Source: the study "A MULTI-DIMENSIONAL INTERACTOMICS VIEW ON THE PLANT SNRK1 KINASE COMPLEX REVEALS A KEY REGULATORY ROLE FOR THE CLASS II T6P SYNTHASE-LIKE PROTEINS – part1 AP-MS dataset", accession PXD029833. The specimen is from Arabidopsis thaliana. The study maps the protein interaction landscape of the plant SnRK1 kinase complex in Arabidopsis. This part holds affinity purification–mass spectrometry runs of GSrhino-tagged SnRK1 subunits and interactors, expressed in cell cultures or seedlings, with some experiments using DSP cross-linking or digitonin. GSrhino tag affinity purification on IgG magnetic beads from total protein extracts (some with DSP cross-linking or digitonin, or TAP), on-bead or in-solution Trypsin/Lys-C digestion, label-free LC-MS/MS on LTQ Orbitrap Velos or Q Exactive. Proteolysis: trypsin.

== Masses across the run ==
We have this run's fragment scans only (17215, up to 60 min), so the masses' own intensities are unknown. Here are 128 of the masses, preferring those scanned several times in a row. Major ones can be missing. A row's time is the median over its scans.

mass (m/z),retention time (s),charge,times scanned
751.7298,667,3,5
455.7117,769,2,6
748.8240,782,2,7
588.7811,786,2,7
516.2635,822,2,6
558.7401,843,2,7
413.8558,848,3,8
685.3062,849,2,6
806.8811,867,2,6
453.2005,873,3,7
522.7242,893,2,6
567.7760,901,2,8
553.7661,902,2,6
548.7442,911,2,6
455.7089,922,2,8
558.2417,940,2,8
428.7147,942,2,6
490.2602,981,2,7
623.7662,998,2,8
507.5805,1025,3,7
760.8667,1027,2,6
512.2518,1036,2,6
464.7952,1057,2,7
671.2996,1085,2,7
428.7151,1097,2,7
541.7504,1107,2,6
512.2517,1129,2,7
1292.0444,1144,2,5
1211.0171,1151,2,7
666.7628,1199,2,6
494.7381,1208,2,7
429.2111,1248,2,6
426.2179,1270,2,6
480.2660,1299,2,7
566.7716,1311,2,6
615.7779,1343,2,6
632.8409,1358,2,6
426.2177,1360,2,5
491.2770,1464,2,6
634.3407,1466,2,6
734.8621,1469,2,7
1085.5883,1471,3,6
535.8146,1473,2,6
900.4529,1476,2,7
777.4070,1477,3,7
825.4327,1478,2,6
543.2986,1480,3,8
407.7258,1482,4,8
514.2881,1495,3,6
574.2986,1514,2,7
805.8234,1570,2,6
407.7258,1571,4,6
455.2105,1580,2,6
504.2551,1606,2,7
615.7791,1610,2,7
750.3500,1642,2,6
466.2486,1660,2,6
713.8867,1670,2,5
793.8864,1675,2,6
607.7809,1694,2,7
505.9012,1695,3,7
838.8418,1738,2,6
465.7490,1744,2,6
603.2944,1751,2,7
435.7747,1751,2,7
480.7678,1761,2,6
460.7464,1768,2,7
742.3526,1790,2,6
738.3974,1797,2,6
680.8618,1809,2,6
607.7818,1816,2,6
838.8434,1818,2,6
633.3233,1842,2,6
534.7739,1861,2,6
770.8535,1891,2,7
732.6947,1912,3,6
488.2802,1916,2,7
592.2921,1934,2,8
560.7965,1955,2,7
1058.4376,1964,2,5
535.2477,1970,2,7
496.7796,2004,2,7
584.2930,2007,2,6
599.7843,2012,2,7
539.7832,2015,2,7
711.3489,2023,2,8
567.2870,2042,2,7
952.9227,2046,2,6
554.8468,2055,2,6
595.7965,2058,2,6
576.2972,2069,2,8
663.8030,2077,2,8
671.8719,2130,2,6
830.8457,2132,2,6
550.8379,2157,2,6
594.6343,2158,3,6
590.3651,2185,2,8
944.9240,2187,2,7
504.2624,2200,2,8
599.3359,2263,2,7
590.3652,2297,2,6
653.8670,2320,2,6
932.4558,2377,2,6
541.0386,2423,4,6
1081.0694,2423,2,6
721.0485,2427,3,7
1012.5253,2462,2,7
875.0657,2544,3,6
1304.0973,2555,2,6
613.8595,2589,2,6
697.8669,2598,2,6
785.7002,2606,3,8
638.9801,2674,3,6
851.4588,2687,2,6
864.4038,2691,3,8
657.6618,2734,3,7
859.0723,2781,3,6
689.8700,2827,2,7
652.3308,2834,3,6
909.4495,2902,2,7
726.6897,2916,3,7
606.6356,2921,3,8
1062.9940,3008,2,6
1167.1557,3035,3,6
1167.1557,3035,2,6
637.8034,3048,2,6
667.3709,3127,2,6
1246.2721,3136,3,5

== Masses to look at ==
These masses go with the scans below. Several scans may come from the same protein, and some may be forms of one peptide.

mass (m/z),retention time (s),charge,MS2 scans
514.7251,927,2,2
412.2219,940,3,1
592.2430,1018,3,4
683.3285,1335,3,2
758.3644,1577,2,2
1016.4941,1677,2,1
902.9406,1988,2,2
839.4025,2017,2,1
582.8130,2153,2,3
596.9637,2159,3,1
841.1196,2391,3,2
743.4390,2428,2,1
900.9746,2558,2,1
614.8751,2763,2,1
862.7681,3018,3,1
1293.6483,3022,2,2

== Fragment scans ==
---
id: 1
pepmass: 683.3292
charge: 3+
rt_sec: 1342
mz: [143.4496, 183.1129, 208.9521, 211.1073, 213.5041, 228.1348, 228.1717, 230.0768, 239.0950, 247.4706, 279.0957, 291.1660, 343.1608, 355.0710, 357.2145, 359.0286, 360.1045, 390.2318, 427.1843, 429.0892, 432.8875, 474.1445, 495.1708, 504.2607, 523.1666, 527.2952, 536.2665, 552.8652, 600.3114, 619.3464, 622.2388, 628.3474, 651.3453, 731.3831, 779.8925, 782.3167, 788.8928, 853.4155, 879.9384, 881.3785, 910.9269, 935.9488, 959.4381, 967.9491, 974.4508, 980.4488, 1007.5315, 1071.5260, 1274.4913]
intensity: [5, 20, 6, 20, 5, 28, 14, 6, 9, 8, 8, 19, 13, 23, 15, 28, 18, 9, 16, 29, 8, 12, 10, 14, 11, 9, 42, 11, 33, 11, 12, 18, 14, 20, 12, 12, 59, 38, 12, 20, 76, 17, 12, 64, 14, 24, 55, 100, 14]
Fragment ions:
b2-NH3: 211.1073
b2: 228.1348
int(VK): 228.1717
int(ND): 230.0768
int(DY): 279.0957
y3: 291.1660
b3: 343.1608
int(DED): 360.1045
y4: 390.2318
int(NDED): 474.1445
int(DEDY): 523.1666
y5: 527.2952
y10 2+: 536.2665
y11 2+: 600.3114
y6: 628.3474
y13 2+: 731.3831
y14-H2O 2+: 779.8925
y14 2+: 788.8928
y15 2+: 853.4155
y16 2+: 910.9269
y17-CH4SO 2+: 935.9488
b8-H2O: 959.4381
y17 2+: 967.9491
y10-CH4SO: 1007.5315
y10: 1071.5260
Best match: LNDEDYVKPAM(ox)QTHVGSK
Confidence: almost certain, 99%

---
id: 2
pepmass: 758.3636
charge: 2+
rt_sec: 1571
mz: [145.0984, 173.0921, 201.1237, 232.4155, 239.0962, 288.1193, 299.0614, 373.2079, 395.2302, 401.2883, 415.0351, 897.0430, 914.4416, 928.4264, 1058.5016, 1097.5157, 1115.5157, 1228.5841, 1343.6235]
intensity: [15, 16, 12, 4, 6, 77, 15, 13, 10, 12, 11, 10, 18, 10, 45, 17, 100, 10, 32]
Fragment ions:
a2: 145.0984
b2: 173.0921
b3: 288.1193
y3: 395.2302
y8: 914.4416
y10: 1058.5016
y11-H2O: 1097.5157
y11: 1115.5157
y12: 1228.5841
y13: 1343.6235
Best match: TADLGGSSTTTEFTK
Confidence: highly likely, 90%

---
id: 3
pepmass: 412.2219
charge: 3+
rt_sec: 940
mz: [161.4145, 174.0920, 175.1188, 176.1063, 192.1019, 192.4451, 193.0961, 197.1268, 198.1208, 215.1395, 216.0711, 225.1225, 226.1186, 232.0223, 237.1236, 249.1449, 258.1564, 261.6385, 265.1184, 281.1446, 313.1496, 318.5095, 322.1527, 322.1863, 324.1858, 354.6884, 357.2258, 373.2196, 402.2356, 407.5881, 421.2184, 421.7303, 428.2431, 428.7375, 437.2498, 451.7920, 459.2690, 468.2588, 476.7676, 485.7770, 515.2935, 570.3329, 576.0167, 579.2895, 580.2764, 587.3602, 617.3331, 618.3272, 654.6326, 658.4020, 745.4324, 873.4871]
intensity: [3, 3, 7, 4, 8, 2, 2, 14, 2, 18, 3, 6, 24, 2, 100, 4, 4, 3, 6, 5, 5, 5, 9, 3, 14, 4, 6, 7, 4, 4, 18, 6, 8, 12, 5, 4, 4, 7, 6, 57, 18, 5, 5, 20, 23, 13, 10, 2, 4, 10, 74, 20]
Fragment ions:
int(PQ): 226.1186
a2: 237.1236
b2: 265.1184
int(PQS): 313.1496
y9 3+: 324.1858
y7 2+: 373.2196
y8-H2O 2+: 428.2431
y8-NH3 2+: 428.7375
y8 2+: 437.2498
y9-H2O 2+: 476.7676
y9 2+: 485.7770
y5-NH3: 570.3329
y5: 587.3602
y6: 658.4020
y7: 745.4324
y8: 873.4871
Best match: TYPQSAGNIRK
Confidence: almost certain, 99%

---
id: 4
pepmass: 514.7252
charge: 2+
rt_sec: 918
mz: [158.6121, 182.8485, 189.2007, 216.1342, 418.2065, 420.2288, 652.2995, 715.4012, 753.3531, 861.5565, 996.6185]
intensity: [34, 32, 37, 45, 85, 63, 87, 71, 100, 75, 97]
Fragment ions:
y4: 418.2065
y6: 652.2995
y7: 753.3531
Best match: M(ox)QTSFGADR
Confidence: highly likely, 90%

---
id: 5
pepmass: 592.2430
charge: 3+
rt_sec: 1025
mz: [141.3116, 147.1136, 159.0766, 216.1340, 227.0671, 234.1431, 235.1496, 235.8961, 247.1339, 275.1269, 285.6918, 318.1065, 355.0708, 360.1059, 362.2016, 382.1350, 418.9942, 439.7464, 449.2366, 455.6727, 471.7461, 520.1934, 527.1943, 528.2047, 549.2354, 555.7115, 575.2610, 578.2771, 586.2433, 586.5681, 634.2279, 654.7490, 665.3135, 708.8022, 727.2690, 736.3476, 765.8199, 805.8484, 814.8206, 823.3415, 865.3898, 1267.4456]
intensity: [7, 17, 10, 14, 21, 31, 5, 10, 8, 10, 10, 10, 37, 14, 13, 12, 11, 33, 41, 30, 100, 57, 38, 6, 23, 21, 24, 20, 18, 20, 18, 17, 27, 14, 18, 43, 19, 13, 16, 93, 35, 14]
Fragment ions:
y1: 147.1136
int(AS): 159.0766
y2-H2O: 216.1340
b2-H2O: 227.0671
y2: 234.1431
int(HH): 275.1269
b3: 360.1059
y4: 362.2016
b6 2+: 382.1350
y5: 449.2366
b7 2+: 455.6727
b8 2+: 520.1934
b9 2+: 555.7115
y11 2+: 575.2610
y6: 578.2771
parent-H2O 3+: 586.2433
parent-NH3 3+: 586.5681
b11-H2O 2+: 654.7490
y7: 665.3135
y8: 736.3476
y14 2+: 765.8199
b15 2+: 814.8206
y15 2+: 823.3415
y9: 865.3898
Best match: (ac)-SDDEHHFEASESGASK
Confidence: almost certain, 99%

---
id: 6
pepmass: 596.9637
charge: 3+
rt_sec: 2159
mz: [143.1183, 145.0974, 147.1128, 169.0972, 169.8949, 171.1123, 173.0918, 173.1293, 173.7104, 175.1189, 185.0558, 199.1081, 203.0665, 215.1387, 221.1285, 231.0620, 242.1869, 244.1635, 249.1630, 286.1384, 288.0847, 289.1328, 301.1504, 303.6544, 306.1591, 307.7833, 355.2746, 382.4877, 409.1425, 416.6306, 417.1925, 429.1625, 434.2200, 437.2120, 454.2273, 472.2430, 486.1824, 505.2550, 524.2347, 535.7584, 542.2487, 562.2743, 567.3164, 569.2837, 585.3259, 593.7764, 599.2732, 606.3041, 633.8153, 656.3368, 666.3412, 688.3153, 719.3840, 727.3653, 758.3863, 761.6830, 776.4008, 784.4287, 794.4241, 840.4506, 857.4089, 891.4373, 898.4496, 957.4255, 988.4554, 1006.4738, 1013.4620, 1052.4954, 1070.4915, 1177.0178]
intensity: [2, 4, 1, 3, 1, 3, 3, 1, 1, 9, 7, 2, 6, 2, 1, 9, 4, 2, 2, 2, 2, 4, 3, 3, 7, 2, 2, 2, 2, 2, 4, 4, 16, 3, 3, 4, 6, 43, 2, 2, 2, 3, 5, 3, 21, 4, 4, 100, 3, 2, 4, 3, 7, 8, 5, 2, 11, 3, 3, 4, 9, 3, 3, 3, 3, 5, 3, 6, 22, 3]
Fragment ions:
int(GL-CO): 143.1183
int(TA-CO): 145.0974
int(GL): 171.1123
int(TA): 173.0918
y1: 175.1189
int(PT): 199.1081
a2: 203.0665
int(LT): 215.1387
b2: 231.0620
int(LK): 242.1869
int(DGL): 286.1384
int(DDG): 288.0847
y2-NH3: 289.1328
int(TAQ): 301.1504
y5 2+: 303.6544
y2: 306.1591
y3-NH3: 417.1925
int(PTDD): 429.1625
y3: 434.2200
y8-H2O 2+: 437.2120
b4-H2O: 454.2273
b4: 472.2430
int(PTDDG): 486.1824
y4: 505.2550
b10 2+: 535.7584
b5-H2O: 567.3164
b5: 585.3259
y11-H2O 2+: 593.7764
y5: 606.3041
b12-H2O 2+: 633.8153
y6: 719.3840
y7-H2O: 758.3863
y7: 776.4008
y8: 891.4373
b8: 898.4496
y9-H2O: 988.4554
y9: 1006.4738
b9: 1013.4620
b10-H2O: 1052.4954
b10: 1070.4915
Best match: DDLKLPTDDGLTAQMR
Confidence: almost certain, 99%

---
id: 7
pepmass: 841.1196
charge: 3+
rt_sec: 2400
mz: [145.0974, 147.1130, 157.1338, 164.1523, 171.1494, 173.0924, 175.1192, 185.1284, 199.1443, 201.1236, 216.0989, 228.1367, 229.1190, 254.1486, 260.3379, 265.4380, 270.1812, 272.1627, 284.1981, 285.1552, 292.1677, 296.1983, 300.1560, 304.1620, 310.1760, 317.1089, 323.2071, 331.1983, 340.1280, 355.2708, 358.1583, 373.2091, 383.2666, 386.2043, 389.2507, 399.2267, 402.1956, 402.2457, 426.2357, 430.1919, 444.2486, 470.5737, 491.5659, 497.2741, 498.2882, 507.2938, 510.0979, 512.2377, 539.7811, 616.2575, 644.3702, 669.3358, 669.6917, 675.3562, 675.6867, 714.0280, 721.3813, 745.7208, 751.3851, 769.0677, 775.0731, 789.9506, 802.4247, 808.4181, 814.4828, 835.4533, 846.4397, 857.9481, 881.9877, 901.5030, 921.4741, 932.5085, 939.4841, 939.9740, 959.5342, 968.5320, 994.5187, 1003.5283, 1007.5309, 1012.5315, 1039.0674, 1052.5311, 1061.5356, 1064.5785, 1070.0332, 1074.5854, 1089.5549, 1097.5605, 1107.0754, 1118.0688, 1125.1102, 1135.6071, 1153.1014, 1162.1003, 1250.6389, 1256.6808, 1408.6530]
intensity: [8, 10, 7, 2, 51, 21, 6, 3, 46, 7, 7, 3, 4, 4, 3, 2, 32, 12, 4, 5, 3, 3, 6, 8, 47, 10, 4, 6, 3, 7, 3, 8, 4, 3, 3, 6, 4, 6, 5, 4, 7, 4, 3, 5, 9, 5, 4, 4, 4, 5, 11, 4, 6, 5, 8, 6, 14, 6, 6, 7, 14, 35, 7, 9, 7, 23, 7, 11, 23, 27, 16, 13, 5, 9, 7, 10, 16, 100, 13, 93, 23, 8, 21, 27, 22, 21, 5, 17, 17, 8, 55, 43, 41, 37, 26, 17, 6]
Fragment ions:
y1: 175.1192
b2: 201.1236
b3-H2O: 296.1983
y2: 304.1620
y8 2+: 497.2741
b6: 644.3702
b16 2+: 808.4181
b17 2+: 857.9481
b18 2+: 939.4841
Best match: TVLSRSISDLGAVNDSVYAIRER
Confidence: about even, 50%

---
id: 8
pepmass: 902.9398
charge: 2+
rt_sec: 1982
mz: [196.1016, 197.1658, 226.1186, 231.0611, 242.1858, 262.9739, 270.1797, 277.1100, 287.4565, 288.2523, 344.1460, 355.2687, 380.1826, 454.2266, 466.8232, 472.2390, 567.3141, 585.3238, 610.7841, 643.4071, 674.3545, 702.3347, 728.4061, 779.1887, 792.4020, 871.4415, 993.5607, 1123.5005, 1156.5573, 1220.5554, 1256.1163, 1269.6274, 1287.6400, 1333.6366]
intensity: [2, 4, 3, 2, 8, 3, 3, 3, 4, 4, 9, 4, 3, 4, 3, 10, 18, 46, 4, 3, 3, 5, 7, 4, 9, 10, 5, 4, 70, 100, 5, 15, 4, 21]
Compared with scan 6, the neutral mass is about 16.00 Da heavier. The peaks in common include that scan's b2, b4 and b5. Shifted by that mass: scan 6's y7 to 792.4020.
Fragment ions:
b2: 231.0611
int(LK): 242.1858
b3: 344.1460
int(LKL): 355.2687
b4: 472.2390
b5-H2O: 567.3141
b5: 585.3238
y11 2+: 610.7841
y7-CH4SO: 728.4061
y7: 792.4020
y10: 1123.5005
y11-CH4SO: 1156.5573
y11: 1220.5554
y12: 1333.6366
Best match: DDLKLPTDDGLTAQM(ox)R
Confidence: highly likely, 90%

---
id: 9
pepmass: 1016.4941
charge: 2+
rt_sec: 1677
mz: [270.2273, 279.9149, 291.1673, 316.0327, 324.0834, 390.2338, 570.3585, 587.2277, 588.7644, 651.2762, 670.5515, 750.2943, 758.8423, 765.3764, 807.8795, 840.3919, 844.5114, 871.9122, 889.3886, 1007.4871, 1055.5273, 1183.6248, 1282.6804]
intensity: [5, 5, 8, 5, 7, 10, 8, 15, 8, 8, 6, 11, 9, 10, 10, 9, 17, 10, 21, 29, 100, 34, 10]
Compared with scan 1, this peptide measures about 15.99 Da lighter. Recurring here: that scan's y3 and y4. Moved by the same mass: scan 1's y10 to 1055.5273.
Fragment ions:
y3: 291.1673
y4: 390.2338
b5: 587.2277
b6: 750.2943
parent-H2O 2+: 1007.4871
y10: 1055.5273
y11: 1183.6248
y12: 1282.6804
Best match: LNDEDYVKPAMQTHVGSK
Confidence: highly likely, 90%

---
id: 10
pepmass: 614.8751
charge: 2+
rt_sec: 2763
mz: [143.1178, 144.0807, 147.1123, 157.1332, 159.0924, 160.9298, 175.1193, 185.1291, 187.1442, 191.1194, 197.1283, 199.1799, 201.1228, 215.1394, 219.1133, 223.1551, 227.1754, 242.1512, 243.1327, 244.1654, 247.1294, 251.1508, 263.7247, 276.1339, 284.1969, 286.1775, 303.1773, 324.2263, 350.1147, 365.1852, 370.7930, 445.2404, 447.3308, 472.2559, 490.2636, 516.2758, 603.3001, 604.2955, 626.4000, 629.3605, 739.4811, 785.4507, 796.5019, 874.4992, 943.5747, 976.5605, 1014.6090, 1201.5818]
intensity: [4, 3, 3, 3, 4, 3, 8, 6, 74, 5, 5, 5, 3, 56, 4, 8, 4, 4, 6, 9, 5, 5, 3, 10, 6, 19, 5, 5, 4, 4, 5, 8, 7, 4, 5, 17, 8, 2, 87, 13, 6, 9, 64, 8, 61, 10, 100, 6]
Fragment ions:
int(LA-CO): 157.1332
y1: 175.1193
int(LA): 185.1291
a2: 187.1442
int(AF-CO): 191.1194
b2-H2O: 197.1283
int(IL-CO): 199.1799
b2: 215.1394
int(AF): 219.1133
int(IL): 227.1754
int(LQ): 242.1512
int(AFG): 276.1339
b3: 286.1775
y2: 303.1773
int(LPI): 324.2263
b5-H2O: 472.2559
b5: 490.2636
y5: 626.4000
y6: 739.4811
y7: 796.5019
y8: 943.5747
y9: 1014.6090
Best match: TLAFGLPILQR
Confidence: almost certain, 99%

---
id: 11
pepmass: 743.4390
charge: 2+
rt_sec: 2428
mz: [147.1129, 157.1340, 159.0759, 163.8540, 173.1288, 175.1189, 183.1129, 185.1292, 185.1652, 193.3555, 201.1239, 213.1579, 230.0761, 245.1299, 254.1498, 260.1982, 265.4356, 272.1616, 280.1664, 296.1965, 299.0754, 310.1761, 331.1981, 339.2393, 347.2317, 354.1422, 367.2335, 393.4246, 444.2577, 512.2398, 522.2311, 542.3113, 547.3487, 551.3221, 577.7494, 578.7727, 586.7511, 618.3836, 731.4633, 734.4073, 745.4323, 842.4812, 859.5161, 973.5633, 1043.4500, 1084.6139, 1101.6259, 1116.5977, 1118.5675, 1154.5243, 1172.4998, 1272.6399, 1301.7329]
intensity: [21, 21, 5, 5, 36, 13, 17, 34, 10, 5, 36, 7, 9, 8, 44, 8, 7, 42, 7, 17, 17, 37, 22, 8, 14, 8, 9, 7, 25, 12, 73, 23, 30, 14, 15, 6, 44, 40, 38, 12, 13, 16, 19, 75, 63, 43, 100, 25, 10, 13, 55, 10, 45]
Fragment ions:
y1: 147.1129
a2: 157.1340
int(AS): 159.0759
int(SI-CO): 173.1288
int(SI-H2O): 183.1129
b2: 185.1292
int(SI): 201.1239
b3-H2O: 254.1498
y2: 260.1982
b3: 272.1616
y3: 347.2317
b4-H2O: 367.2335
y10-H2O 2+: 542.3113
y5: 547.3487
y10 2+: 551.3221
y6: 618.3836
y7: 731.4633
y8: 859.5161
y9: 973.5633
y10-NH3: 1084.6139
y10: 1101.6259
y12: 1301.7329
Best match: IASIQNQLASLSIK
Confidence: almost certain, 99%

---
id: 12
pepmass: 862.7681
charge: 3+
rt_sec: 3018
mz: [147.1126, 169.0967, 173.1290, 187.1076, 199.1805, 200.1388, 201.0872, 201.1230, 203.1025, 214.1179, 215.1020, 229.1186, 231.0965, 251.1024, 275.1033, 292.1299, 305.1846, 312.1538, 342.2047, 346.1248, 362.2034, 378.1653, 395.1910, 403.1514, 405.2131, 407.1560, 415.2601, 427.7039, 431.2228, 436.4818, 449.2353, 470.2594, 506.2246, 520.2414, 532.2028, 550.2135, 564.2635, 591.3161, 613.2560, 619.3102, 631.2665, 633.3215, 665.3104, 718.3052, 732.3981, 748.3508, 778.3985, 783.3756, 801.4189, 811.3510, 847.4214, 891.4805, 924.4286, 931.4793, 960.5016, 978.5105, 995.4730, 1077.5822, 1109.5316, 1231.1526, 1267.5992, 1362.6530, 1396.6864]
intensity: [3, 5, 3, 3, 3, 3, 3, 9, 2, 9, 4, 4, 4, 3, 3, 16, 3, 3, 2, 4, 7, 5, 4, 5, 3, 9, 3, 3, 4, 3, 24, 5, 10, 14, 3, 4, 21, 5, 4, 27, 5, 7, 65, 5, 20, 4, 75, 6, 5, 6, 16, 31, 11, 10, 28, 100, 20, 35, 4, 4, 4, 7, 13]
Fragment ions:
y1: 147.1126
int(SL-CO): 173.1290
a2: 187.1076
int(SL): 201.1230
int(TE-CO): 203.1025
b2: 215.1020
int(ID): 229.1186
int(TE): 231.0965
int(YQ): 292.1299
y3: 305.1846
int(LID): 342.2047
int(TED): 346.1248
y4: 362.2034
b3: 378.1653
int(YQL): 405.2131
int(DYQ): 407.1560
y5-H2O: 431.2228
y5: 449.2353
int(QLID): 470.2594
b4: 506.2246
int(DYQL): 520.2414
y6: 564.2635
a5: 591.3161
b5: 619.3102
y7: 665.3104
b6: 732.3981
y8: 778.3985
b7: 847.4214
y9: 891.4805
b8: 960.5016
y10: 978.5105
y11: 1077.5822
b12: 1362.6530
y14: 1396.6864
Best match: VDYQLIDITEDGFVSLLTDSGGTK
Confidence: almost certain, 99%

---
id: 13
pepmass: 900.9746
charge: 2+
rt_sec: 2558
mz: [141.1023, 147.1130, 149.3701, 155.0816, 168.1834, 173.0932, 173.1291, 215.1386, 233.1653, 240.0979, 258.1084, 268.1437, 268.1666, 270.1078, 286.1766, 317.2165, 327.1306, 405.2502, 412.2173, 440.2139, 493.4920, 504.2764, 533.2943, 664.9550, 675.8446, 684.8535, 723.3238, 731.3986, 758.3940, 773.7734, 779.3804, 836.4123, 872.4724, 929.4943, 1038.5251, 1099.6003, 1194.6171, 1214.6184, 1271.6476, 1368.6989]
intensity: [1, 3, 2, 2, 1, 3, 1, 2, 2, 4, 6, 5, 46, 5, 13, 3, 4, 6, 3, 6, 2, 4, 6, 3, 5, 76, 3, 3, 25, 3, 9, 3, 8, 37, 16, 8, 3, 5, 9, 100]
Fragment ions:
y1: 147.1130
b2-H2O: 155.0816
b2: 173.0932
int(TL): 215.1386
b3-H2O: 268.1666
int(PGD): 270.1078
b3: 286.1766
int(PGDG): 327.1306
int(PGDGI): 440.2139
y5: 533.2943
y14-H2O 2+: 675.8446
y14 2+: 684.8535
y15 2+: 758.3940
y8: 872.4724
y9: 929.4943
y11: 1099.6003
y12: 1214.6184
y13: 1271.6476
y14: 1368.6989
Best match: ATLFPGDGIGPEIAESVK
Confidence: almost certain, 99%

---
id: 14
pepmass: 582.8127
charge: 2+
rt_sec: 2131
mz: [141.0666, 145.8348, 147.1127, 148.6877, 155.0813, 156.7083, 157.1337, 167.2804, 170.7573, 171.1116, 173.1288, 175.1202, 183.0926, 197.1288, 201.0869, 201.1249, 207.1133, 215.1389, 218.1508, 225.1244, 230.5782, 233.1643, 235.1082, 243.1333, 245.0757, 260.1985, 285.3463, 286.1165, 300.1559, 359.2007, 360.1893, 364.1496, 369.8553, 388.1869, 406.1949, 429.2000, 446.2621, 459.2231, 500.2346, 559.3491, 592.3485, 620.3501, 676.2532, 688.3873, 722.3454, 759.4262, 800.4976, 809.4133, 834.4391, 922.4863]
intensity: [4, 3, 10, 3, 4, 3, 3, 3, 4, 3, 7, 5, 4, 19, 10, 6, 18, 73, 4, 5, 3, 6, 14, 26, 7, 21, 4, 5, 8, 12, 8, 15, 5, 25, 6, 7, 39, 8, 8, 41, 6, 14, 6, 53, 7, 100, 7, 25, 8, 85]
Fragment ions:
y1: 147.1127
int(IG): 171.1116
int(AE): 201.0869
int(YA-CO): 207.1133
a2: 215.1389
b2-H2O: 225.1244
int(YA): 235.1082
b2: 243.1333
y2: 260.1985
int(EIG): 300.1559
int(YAE): 364.1496
b3-H2O: 388.1869
b3: 406.1949
int(EIGE): 429.2000
y4: 446.2621
b4-H2O: 459.2231
y5: 559.3491
y6: 688.3873
y7: 759.4262
y8: 922.4863
Best match: ELYAEIGELK
Confidence: almost certain, 99%

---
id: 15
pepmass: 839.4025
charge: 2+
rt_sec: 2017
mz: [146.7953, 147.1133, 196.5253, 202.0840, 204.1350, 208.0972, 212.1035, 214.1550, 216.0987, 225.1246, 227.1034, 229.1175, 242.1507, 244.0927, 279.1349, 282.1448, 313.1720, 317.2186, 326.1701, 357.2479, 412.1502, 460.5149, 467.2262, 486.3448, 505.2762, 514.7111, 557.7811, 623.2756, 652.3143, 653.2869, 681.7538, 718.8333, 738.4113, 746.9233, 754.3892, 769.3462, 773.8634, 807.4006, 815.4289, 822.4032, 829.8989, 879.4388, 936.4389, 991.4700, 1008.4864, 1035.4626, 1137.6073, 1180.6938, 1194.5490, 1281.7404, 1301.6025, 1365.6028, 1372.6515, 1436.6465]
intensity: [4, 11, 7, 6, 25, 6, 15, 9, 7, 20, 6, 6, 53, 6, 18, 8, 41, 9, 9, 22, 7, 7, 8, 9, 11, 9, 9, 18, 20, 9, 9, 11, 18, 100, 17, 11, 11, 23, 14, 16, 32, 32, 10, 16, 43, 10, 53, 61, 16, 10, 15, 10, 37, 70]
Fragment ions:
y1: 147.1133
y2: 204.1350
a2: 214.1550
b2-NH3: 225.1246
b2: 242.1507
int(EGG): 244.0927
y3: 317.2186
b5-NH3: 467.2262
y5: 505.2762
y6: 652.3143
b7-NH3: 653.2869
y15 2+: 718.8333
y16-H2O 2+: 773.8634
parent-CH4SO 2+: 807.4006
y9: 879.4388
y10-NH3: 991.4700
y10: 1008.4864
y12: 1194.5490
y14: 1365.6028
y15-CH4SO: 1372.6515
y15: 1436.6465
Best match: LQAGNGEEGGLM(ox)GMLGK
Confidence: highly likely, 90%
Close rivals: LQAGNGEEGGLMGM(ox)LGK [less likely, 10%]
The fragments leave the site open.

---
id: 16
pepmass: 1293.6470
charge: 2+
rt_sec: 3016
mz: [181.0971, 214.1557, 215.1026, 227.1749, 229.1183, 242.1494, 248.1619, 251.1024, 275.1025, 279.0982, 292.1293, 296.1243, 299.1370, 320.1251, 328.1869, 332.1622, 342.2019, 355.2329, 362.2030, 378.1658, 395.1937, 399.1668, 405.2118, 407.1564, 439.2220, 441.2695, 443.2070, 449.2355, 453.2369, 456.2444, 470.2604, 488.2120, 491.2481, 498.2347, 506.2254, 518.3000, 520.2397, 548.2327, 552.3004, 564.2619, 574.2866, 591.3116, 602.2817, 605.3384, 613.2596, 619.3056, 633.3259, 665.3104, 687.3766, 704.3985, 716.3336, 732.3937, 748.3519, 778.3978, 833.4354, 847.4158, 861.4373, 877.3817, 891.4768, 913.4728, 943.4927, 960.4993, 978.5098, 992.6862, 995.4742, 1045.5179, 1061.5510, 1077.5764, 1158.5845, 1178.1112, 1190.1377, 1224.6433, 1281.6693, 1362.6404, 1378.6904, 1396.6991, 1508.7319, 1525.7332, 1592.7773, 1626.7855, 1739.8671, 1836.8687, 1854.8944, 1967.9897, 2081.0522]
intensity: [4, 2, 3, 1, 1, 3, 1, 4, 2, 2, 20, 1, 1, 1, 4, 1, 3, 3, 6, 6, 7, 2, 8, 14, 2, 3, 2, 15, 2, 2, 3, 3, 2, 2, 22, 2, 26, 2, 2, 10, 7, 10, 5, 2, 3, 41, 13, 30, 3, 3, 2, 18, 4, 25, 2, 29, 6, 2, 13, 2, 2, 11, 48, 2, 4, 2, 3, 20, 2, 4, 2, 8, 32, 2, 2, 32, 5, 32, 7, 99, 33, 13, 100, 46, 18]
Same neutral mass as scan 12, in a different charge state and at about the same time. Shared peaks include scan 12's y5, y6, y7, y8, y9, y10, y11 and y14.
Fragment ions:
int(QL-CO): 214.1557
b2: 215.1026
int(LI): 227.1749
int(ID): 229.1183
int(QL): 242.1494
y2: 248.1619
int(DY-CO): 251.1024
int(DY): 279.0982
int(YQ): 292.1293
int(DGF): 320.1251
int(LID): 342.2019
int(QLI): 355.2329
y4: 362.2030
b3: 378.1658
int(YQL): 405.2118
int(DYQ): 407.1564
y5: 449.2355
int(QLID): 470.2604
b4-H2O: 488.2120
b4: 506.2254
int(YQLI): 518.3000
int(DYQL): 520.2397
y6: 564.2619
a5: 591.3116
b5-NH3: 602.2817
b5: 619.3056
y7: 665.3104
a6: 704.3985
b6: 732.3937
y8: 778.3978
b7: 847.4158
y17-H2O 2+: 861.4373
y9: 891.4768
b8: 960.4993
y10: 978.5098
b9: 1061.5510
y11: 1077.5764
y12: 1224.6433
y13: 1281.6693
b12: 1362.6404
y14-H2O: 1378.6904
y14: 1396.6991
y15: 1525.7332
y16: 1626.7855
y17: 1739.8671
y18: 1854.8944
y19: 1967.9897
y20: 2081.0522
Best match: VDYQLIDITEDGFVSLLTDSGGTK
Confidence: almost certain, 99%

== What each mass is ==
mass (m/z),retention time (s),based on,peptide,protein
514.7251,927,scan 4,M(ox)QTSFGADR,TSN1
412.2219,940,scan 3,TYPQSAGNIRK,ELF5A-2
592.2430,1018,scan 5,(ac)-SDDEHHFEASESGASK,ELF5A-2
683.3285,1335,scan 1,LNDEDYVKPAM(ox)QTHVGSK,AMC4
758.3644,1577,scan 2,TADLGGSSTTTEFTK,IDH5
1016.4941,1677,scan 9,LNDEDYVKPAMQTHVGSK,AMC4
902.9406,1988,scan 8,DDLKLPTDDGLTAQM(ox)R,ELF5A-2
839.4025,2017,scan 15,LQAGNGEEGGLM(ox)GMLGK (site uncertain),AMC4
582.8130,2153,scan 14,ELYAEIGELK,ALY3
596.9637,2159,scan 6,DDLKLPTDDGLTAQMR,ELF5A-2
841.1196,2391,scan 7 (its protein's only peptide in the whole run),TVLSRSISDLGAVNDSVYAIRER (uncertain),"CBS domain-containing protein (A0A654EF87), if the peptide is right (rests on one peptide)"
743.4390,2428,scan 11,IASIQNQLASLSIK,TSN1
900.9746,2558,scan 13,ATLFPGDGIGPEIAESVK,IDH5 (or a close relative)
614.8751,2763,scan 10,TLAFGLPILQR,RH13
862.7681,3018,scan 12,VDYQLIDITEDGFVSLLTDSGGTK,ELF5A-2
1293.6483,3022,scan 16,VDYQLIDITEDGFVSLLTDSGGTK,ELF5A-2

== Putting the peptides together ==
- Scans 1, 9 and 15: 2 peptides of Metacaspase-4 (AMC4, O64517). These scans cover residues 277-293 and 303-320 of its 418 residues.
- Scans 2 and 13: 2 peptides of Isocitrate dehydrogenase [NAD] catalytic subunit 5, mitochondrial (IDH5, Q945K7). These scans cover residues 46-63 and 354-368 of its 374 residues. 1 of the peptides could also come from a close relative.
- Scans 3, 5, 6, 8, 12 and 16: 4 peptides of Eukaryotic translation initiation factor 5A-2 (ELF5A-2, Q93VP3). These scans cover residues 2-28 and 88-127 of its 159 residues.
- Scans 4 and 11: 2 peptides of Ribonuclease TUDOR 1 (TSN1, Q8VZG7). These scans cover residues 682-690 and 760-773 of its 991 residues.